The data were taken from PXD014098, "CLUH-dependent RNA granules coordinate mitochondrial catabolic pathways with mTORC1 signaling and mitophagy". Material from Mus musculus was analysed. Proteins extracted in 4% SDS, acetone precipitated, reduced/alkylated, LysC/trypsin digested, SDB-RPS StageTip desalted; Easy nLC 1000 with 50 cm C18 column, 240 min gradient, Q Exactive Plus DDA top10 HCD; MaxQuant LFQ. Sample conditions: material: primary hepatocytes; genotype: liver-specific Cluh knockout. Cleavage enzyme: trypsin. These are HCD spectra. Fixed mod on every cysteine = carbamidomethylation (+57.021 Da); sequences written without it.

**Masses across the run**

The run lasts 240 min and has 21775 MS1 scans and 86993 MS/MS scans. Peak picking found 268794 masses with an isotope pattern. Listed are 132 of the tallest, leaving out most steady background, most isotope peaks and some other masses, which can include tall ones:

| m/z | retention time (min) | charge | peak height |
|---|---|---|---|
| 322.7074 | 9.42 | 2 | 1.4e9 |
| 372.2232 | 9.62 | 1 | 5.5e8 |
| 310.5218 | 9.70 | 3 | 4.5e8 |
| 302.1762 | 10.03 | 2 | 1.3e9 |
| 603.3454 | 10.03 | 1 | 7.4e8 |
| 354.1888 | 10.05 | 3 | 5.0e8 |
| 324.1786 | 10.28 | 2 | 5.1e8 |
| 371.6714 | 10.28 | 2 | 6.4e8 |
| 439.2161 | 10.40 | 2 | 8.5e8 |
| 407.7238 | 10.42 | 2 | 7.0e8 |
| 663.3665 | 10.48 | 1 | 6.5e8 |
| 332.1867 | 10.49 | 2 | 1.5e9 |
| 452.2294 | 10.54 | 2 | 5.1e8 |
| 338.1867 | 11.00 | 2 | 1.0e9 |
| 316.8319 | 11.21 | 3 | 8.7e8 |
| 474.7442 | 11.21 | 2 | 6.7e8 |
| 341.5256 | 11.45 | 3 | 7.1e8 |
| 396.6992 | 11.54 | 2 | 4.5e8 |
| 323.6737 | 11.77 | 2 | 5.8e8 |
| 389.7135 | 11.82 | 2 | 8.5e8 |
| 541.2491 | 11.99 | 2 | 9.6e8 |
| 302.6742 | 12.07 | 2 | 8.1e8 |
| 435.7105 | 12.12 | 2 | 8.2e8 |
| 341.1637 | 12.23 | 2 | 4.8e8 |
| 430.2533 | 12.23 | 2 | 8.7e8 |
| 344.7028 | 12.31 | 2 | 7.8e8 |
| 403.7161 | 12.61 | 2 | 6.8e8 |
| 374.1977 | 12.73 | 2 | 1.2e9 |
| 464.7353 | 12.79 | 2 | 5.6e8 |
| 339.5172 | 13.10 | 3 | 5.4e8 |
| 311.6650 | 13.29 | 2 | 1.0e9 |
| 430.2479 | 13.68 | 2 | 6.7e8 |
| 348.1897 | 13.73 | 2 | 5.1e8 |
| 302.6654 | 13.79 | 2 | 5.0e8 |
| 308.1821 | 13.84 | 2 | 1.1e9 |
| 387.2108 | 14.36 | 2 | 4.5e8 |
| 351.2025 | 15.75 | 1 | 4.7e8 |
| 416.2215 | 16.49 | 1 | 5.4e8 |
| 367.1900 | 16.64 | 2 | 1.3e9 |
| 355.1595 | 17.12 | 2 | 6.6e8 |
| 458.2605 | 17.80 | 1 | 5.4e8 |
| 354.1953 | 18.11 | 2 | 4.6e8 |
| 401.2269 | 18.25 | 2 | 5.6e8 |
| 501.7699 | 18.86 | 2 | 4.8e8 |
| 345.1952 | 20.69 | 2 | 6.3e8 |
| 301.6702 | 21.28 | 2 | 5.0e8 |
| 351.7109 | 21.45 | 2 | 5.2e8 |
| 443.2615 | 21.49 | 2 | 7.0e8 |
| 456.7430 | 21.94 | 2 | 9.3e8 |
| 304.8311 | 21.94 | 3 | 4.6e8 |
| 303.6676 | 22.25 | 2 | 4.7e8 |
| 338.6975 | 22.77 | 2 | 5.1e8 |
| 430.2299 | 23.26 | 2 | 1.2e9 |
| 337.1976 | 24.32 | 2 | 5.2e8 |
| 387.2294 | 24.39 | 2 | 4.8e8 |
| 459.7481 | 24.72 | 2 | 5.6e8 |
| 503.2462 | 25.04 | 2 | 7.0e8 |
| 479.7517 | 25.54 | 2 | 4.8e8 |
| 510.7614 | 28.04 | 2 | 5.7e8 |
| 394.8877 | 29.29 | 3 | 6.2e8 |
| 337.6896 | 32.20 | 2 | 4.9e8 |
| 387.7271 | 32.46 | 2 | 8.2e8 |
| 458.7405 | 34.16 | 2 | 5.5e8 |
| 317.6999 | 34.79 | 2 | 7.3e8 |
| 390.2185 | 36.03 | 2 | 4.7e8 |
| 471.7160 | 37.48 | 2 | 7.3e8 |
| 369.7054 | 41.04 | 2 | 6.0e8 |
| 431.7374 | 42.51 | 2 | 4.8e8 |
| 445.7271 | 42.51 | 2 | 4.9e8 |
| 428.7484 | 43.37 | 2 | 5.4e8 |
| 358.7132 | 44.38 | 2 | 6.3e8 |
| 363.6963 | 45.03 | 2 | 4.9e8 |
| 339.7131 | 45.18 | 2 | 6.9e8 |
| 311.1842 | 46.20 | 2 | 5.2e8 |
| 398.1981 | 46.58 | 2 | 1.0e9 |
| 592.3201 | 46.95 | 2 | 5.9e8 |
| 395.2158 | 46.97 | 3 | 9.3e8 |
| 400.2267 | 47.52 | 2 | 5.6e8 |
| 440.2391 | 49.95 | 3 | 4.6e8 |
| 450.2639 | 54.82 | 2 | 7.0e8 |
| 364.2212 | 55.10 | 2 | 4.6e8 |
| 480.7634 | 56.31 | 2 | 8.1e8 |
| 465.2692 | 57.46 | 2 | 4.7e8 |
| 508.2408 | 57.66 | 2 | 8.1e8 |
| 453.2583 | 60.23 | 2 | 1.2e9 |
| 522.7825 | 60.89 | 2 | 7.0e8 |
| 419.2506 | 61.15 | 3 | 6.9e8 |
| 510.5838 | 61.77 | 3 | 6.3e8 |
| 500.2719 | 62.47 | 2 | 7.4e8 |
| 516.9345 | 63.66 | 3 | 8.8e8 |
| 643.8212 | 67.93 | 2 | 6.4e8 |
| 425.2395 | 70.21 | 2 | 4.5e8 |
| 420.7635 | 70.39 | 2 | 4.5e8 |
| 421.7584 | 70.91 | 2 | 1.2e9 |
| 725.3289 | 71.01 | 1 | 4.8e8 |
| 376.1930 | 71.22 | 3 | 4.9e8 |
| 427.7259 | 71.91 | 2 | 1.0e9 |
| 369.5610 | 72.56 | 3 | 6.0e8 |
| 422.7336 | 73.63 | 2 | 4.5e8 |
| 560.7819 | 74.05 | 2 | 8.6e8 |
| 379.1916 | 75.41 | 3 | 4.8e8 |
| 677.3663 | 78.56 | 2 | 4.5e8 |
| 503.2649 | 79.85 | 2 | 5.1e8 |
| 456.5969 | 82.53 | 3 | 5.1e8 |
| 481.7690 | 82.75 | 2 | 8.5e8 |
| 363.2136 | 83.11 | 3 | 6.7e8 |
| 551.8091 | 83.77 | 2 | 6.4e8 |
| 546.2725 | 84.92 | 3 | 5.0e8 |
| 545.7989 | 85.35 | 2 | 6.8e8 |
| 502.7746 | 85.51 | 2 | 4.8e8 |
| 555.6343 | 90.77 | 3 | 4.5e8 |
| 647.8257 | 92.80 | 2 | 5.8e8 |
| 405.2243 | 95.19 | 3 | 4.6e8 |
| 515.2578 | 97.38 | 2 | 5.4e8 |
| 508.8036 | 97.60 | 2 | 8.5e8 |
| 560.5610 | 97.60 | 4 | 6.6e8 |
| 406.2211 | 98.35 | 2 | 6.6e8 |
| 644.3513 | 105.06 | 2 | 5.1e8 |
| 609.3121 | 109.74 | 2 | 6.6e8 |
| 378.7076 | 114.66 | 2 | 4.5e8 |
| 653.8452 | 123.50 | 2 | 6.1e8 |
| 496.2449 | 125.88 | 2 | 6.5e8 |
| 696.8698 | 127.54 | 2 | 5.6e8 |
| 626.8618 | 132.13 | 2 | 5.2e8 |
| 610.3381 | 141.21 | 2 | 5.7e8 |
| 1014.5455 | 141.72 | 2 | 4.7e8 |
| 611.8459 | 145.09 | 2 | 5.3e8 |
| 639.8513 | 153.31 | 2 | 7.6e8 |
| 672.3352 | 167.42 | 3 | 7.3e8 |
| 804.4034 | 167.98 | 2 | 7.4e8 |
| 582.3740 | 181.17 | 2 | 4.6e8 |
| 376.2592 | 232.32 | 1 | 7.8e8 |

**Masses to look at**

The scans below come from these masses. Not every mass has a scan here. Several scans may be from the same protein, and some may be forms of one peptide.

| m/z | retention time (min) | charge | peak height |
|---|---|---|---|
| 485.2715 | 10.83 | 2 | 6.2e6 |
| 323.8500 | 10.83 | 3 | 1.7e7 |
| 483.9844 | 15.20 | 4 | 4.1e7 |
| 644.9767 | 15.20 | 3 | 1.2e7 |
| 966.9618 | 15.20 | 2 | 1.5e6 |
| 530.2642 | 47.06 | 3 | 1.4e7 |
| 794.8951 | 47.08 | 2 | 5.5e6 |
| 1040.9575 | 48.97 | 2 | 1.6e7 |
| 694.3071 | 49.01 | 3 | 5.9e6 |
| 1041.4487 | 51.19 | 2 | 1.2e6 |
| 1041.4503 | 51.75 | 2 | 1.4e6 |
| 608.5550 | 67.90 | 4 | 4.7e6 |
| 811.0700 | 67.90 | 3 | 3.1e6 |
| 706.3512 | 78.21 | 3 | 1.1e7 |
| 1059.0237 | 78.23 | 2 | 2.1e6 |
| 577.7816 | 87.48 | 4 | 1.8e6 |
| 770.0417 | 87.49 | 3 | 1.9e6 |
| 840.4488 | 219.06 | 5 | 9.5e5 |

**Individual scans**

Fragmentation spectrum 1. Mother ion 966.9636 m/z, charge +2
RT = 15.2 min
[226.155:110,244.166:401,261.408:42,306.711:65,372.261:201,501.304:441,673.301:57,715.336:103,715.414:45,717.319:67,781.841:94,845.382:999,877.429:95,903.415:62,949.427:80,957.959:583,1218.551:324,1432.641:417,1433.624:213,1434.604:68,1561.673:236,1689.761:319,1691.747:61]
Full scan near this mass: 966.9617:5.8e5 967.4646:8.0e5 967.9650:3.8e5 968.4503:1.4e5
Match: REGKEDEASTDVDEKPK
ID confidence: 90%
Also possible: -
Ions assigned: 226.16 [y2-H2O]; 244.17 [y2]; 372.26 [y3]; 501.30 [y4]; 715.34 [b6]; 845.38 [b15^2]; 957.96 [parent-H2O^2]; 1561.67 [b14]; 1689.76 [b15]

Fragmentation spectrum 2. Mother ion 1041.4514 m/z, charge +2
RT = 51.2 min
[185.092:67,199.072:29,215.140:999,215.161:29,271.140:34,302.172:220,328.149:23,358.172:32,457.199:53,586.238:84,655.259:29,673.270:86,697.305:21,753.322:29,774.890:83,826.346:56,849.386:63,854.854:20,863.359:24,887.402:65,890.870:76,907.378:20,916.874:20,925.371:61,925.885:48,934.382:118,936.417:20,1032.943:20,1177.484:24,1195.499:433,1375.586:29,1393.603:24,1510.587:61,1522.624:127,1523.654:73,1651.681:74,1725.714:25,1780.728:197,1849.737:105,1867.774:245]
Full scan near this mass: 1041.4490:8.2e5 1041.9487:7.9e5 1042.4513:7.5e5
Match: AAQSPQQ(deam)HSSGDPTEEESPV
ID confidence: 50%
Also possible: AAQSPQ(deam)QHSSGDPTEEESPV [45%]
Ions assigned for the first candidate: 185.09 [internal-SP]; 215.14 [y2]; 271.14 [b3]; 302.17 [y3]; 328.15 [internal-PTE]; 358.17 [b4]; 586.24 [internal-PTEEE]; 673.27 [internal-PTEEES]; 697.31 [b14^2]; 826.35 [b16^2]; 849.39 [b8]; 887.40 [y8]; 890.87 [b17^2]; 925.37 [b18-H2O^2]; 934.38 [b18^2]; 936.42 [b9]; 1032.94 [parent-NH3^2]; 1177.48 [b12-H2O]; 1195.50 [b12]; 1375.59 [b14-H2O]; 1393.60 [b14]; 1651.68 [b16]; 1780.73 [b17]; 1849.74 [b18-H2O]; 1867.77 [b18]

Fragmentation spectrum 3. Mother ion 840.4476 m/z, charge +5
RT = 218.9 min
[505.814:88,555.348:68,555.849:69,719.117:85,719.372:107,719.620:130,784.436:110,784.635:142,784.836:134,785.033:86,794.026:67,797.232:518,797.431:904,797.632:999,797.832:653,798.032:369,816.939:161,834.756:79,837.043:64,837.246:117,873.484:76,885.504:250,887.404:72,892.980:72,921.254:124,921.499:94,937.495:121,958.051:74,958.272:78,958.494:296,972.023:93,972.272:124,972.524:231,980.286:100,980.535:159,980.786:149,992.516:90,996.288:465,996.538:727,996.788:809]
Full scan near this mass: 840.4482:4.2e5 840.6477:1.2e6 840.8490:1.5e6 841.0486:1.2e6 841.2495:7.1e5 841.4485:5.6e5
Match: unknown

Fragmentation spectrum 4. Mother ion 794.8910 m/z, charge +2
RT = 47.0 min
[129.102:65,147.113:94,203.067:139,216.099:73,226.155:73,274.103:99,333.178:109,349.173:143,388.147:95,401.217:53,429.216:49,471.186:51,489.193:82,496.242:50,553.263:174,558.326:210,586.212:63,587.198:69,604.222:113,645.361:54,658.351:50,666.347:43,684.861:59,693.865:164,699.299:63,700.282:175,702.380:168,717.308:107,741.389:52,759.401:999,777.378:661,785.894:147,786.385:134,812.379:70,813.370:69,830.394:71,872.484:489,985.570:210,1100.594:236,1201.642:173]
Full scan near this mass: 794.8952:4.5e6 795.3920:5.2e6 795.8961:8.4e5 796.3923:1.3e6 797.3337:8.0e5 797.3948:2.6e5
Match: SDANTDLIGGSPKGEK
ID confidence: 90%
Also possible: -
Ions assigned: 129.10 [y1-H2O]; 147.11 [y1]; 203.07 [b2]; 216.10 [internal-NT]; 226.16 [internal-PK]; 274.10 [b3]; 333.18 [y3]; 388.15 [b4]; 471.19 [b5-H2O]; 489.19 [b5]; 558.33 [y5]; 586.21 [b6-H2O]; 587.20 [b6-NH3]; 604.22 [b6]; 645.36 [y6]; 658.35 [y13^2]; 684.86 [y14-H2O^2]; 693.87 [y14^2]; 699.30 [b7-H2O]; 700.28 [b7-NH3]; 702.38 [y7]; 717.31 [b7]; 741.39 [y8-H2O]; 759.40 [y8]; 785.89 [parent-H2O^2]; 786.39 [parent-NH3^2]; 812.38 [b8-H2O]; 813.37 [b8-NH3]; 830.39 [b8]; 872.48 [y9]; 985.57 [y10]; 1100.59 [y11]; 1201.64 [y12]

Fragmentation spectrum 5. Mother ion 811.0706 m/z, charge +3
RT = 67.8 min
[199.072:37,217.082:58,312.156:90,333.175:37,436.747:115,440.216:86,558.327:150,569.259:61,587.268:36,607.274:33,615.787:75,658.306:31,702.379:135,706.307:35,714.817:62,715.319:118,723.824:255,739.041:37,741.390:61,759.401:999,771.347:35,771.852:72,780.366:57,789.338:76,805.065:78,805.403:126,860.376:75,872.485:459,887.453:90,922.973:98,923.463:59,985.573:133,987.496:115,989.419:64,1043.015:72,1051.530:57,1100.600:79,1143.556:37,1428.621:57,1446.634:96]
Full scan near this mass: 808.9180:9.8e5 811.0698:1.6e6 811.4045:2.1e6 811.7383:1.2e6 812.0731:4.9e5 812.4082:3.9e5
Relative to scan 4, the neutral mass is about 842.42 Da heavier. Shared peaks include that scan's y3, y5, y7, y8, y9, y10 and y11. Shifted by that mass: scan 4's b6 to 1446.63 (b14 here).
Match: ESLQEAGKSDANTDLIGGSPKGEK
ID confidence: 99%
Also possible: -
Ions assigned: 199.07 [b2-H2O]; 217.08 [b2]; 312.16 [b3-H2O]; 333.18 [y3]; 436.75 [y9^2]; 440.22 [b4-H2O]; 558.33 [y5]; 569.26 [b5-H2O]; 587.27 [b5]; 607.27 [b12-NH3^2]; 615.79 [b12^2]; 658.31 [b6]; 702.38 [y7]; 714.82 [b14-H2O^2]; 715.32 [b7]; 723.82 [b14^2]; 741.39 [y8-H2O]; 759.40 [y8]; 771.85 [b15-NH3^2]; 780.37 [b15^2]; 805.07 [parent-H2O^3]; 805.40 [parent-NH3^3]; 872.49 [y9]; 887.45 [y18^2]; 922.97 [y19^2]; 985.57 [y10]; 987.50 [y20^2]; 1043.02 [y21-NH3^2]; 1051.53 [y21^2]; 1100.60 [y11]; 1428.62 [b14-H2O]; 1446.63 [b14]

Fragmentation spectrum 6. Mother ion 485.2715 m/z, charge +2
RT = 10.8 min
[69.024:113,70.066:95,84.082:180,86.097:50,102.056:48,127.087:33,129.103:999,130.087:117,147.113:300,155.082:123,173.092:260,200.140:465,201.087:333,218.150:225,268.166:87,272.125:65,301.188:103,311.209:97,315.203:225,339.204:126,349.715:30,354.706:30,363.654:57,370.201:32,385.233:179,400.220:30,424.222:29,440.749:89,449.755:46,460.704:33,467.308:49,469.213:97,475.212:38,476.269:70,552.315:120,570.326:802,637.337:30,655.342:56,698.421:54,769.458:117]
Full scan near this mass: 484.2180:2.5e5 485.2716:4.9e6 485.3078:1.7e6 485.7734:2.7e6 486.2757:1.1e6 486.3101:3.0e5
Match: AEAKPGTPAK
ID confidence: 99%
Also possible: -
Ions assigned: 70.07 [P immonium]; 84.08 [K-NH3 immonium]; 102.06 [E immonium]; 127.09 [internal-PG-CO]; 129.10 [y1-H2O]; 130.09 [y1-NH3]; 147.11 [y1]; 155.08 [internal-PG]; 173.09 [a2]; 200.14 [y2-H2O]; 201.09 [b2]; 218.15 [y2]; 272.13 [b3]; 315.20 [y3]; 349.72 [y7^2]; 385.23 [y8^2]; 400.22 [b4]; 424.22 [internal-PGTPA]; 440.75 [y9-H2O^2]; 449.76 [y9^2]; 476.27 [parent-H2O^2]; 552.32 [y6-H2O]; 570.33 [y6]; 637.34 [b7-H2O]; 655.34 [b7]; 698.42 [y7]; 769.46 [y8]

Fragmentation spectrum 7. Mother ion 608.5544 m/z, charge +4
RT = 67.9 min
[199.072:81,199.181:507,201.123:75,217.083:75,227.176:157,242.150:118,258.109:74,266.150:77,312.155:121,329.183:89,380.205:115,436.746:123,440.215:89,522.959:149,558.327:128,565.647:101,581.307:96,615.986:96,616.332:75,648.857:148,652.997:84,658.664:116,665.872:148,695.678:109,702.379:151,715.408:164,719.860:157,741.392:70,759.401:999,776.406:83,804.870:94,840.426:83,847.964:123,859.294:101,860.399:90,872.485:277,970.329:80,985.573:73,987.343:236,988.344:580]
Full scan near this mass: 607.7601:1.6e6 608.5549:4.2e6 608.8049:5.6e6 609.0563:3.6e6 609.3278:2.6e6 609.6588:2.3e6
The same neutral mass as scan 5, in a different charge state and at about the same time. Shared peaks include that scan's b2, y5, y7, y8, y9, y9^2 and y10.
Match: ESLQEAGKSDANTDLIGGSPKGEK
ID confidence: 90%
Also possible: -
Ions assigned: 199.07 [b2-H2O]; 217.08 [b2]; 258.11 [internal-EAG]; 312.16 [b3-H2O]; 329.18 [internal-SLQ]; 380.21 [y8^2]; 436.75 [y9^2]; 440.22 [b4-H2O]; 558.33 [y5]; 658.66 [y20^3]; 702.38 [y7]; 741.39 [y8-H2O]; 759.40 [y8]; 872.49 [y9]; 985.57 [y10]

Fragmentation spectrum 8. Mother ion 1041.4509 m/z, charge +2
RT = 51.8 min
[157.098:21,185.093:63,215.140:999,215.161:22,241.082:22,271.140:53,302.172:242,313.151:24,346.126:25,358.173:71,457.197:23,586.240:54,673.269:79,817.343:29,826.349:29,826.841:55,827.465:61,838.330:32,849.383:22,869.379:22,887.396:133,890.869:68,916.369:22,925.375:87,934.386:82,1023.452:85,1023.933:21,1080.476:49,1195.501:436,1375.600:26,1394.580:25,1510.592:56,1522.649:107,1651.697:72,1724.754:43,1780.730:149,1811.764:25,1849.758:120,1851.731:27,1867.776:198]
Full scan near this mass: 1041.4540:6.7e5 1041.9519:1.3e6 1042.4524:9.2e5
Match: AAQSPQ(deam)QHSSGDPTEEESPV
ID confidence: 50%
Also possible: AAQSPQQ(deam)HSSGDPTEEESPV [45%]
Ions assigned for the first candidate: 157.10 [internal-SP-CO]; 185.09 [internal-SP]; 215.14 [y2]; 271.14 [b3]; 302.17 [y3]; 313.15 [internal-QSP]; 346.13 [internal-EES]; 358.17 [b4]; 457.20 [internal-PTEE]; 586.24 [internal-PTEEE]; 673.27 [internal-PTEEES]; 817.34 [b16-H2O^2]; 826.35 [b16^2]; 849.38 [b8]; 887.40 [y8]; 890.87 [b17^2]; 925.38 [b18-H2O^2]; 934.39 [b18^2]; 1023.45 [b10]; 1080.48 [b11]; 1195.50 [b12]; 1375.60 [b14-H2O]; 1522.65 [b15]; 1651.70 [b16]; 1780.73 [b17]; 1811.76 [y17]; 1849.76 [b18-H2O]; 1867.78 [b18]

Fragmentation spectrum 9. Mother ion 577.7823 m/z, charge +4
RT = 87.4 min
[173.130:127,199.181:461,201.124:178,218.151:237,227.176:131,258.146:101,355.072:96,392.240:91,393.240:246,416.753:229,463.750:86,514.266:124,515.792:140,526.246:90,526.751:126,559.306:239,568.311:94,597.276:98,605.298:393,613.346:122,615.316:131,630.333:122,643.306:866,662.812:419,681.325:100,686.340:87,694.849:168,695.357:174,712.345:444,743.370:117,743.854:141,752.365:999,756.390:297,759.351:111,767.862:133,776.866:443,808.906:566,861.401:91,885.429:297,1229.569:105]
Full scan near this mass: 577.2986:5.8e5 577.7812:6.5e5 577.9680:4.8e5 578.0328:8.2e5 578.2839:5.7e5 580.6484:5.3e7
Match: VREEEIEVDSRVADNSFDAK
ID confidence: 90%
Also possible: -
Ions assigned: 201.12 [y2-NH3]; 218.15 [y2]; 514.27 [b4]; 605.30 [y11^2]; 643.31 [b5]; 662.81 [y12^2]; 681.33 [y6]; 712.35 [y13^2]; 756.39 [b6]; 767.86 [y14-H2O^2]; 776.87 [y14^2]; 885.43 [b7]

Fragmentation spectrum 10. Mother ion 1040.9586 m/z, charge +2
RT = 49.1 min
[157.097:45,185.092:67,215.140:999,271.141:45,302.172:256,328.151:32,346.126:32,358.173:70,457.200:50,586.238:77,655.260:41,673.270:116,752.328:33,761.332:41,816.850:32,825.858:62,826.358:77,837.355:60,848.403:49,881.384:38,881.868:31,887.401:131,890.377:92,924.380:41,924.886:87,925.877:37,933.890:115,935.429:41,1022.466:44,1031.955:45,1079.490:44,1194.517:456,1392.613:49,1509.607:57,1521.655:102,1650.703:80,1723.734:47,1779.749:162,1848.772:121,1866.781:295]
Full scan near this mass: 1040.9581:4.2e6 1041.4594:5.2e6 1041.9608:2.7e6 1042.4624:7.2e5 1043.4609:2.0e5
Match: AAQSPQQHSSGDPTEEESPV
ID confidence: 99%
Also possible: -
Ions assigned: 157.10 [internal-SP-CO]; 185.09 [internal-SP]; 215.14 [y2]; 271.14 [b3]; 302.17 [y3]; 328.15 [internal-PTE]; 346.13 [internal-EES]; 358.17 [b4]; 586.24 [internal-PTEEE]; 673.27 [internal-PTEEES]; 752.33 [b15-H2O^2]; 761.33 [b15^2]; 816.85 [b16-H2O^2]; 825.86 [b16^2]; 826.36 [b16^2 isotope]; 848.40 [b8]; 881.87 [b17-NH3^2]; 887.40 [y8]; 890.38 [b17^2]; 924.89 [b18-H2O^2]; 933.89 [b18^2]; 935.43 [b9]; 1022.47 [b10]; 1031.96 [parent-H2O^2]; 1079.49 [b11]; 1194.52 [b12]; 1392.61 [b14]; 1521.66 [b15]; 1650.70 [b16]; 1723.73 [y16]; 1779.75 [b17]; 1848.77 [b18-H2O]; 1866.78 [b18]

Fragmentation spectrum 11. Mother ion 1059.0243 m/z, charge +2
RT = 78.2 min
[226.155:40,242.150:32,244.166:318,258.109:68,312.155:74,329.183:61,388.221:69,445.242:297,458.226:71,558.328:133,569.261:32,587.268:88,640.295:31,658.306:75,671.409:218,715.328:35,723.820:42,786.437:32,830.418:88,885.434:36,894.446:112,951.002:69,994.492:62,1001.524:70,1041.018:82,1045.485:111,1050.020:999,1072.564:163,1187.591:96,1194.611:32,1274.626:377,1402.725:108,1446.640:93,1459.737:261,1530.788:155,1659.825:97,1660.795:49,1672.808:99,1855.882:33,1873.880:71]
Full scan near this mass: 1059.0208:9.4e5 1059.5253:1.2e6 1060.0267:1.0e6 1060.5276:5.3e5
Against scan 7, the neutral mass is about 314.15 Da lighter. Moved by the same mass: scan 7's y5 to 244.17 (y2 here), y7 to 388.22 (y4 here), y8 to 445.24 (y5 here), y9 to 558.33 (y6 here), y10 to 671.41 (y7 here).
Match: ESLQEAGKSDANTDLIGGSPK
ID confidence: 99%
Also possible: -
Ions assigned: 226.16 [y2-H2O]; 242.15 [internal-LQ]; 244.17 [y2]; 258.11 [internal-QE]; 312.16 [b3-H2O]; 329.18 [internal-SLQ]; 388.22 [y4]; 445.24 [y5]; 458.23 [b4]; 558.33 [y6]; 569.26 [b5-H2O]; 587.27 [b5]; 640.30 [b6-H2O]; 658.31 [b6]; 671.41 [y7]; 715.33 [b7]; 723.82 [b14^2]; 786.44 [y8]; 830.42 [y17^2]; 885.43 [y18-H2O^2]; 894.45 [y18^2]; 994.49 [y20^2]; 1001.52 [y10]; 1045.49 [b10]; 1050.02 [parent-H2O^2]; 1072.56 [y11]; 1187.59 [y12]; 1274.63 [y13]; 1402.73 [y14]; 1446.64 [b14]; 1459.74 [y15]; 1530.79 [y16]; 1659.83 [y17]; 1672.81 [b16]; 1855.88 [b19-H2O]; 1873.88 [b19]

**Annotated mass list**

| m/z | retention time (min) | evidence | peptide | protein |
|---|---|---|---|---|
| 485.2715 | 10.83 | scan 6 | AEAKPGTPAK | Nolc1 |
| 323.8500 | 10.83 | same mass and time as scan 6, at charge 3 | AEAKPGTPAK | Nolc1 |
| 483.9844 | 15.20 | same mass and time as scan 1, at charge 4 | REGKEDEASTDVDEKPK | Slc16a1 |
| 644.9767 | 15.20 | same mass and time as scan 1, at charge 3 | REGKEDEASTDVDEKPK | Slc16a1 |
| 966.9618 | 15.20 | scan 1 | REGKEDEASTDVDEKPK | Slc16a1 |
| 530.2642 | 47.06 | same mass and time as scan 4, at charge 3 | SDANTDLIGGSPKGEK | Slc16a1 |
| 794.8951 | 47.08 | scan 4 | SDANTDLIGGSPKGEK | Slc16a1 |
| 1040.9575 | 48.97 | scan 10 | AAQSPQQHSSGDPTEEESPV | Slc16a1 |
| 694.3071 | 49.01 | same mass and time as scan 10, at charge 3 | AAQSPQQHSSGDPTEEESPV | Slc16a1 |
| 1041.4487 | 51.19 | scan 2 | AAQSPQQ(deam)HSSGDPTEEESPV (site uncertain) | Slc16a1 |
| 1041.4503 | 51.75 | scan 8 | AAQSPQ(deam)QHSSGDPTEEESPV (site uncertain) | Slc16a1 |
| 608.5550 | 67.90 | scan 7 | ESLQEAGKSDANTDLIGGSPKGEK | Slc16a1 |
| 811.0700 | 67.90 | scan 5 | ESLQEAGKSDANTDLIGGSPKGEK | Slc16a1 |
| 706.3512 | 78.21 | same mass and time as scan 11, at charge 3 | ESLQEAGKSDANTDLIGGSPK | Slc16a1 |
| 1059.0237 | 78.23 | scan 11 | ESLQEAGKSDANTDLIGGSPK | Slc16a1 |
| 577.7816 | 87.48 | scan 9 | VREEEIEVDSRVADNSFDAK | Nolc1 |
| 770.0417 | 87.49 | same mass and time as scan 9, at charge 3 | VREEEIEVDSRVADNSFDAK | Nolc1 |
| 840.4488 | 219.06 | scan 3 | unassigned | - |

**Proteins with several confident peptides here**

- Scans 1, 2, 4, 5, 7, 8, 10 and 11: 5 peptides of Monocarboxylate transporter 1 (Slc16a1, P53986). These scans cover residues 212-235, 453-469 and 474-493 of its 493 residues.
- Scans 6 and 9: 2 peptides of Nucleolar and coiled-body phosphoprotein 1 (Nolc1, E9Q5C9). These scans cover residues 206-215 and 631-650 of its 702 residues.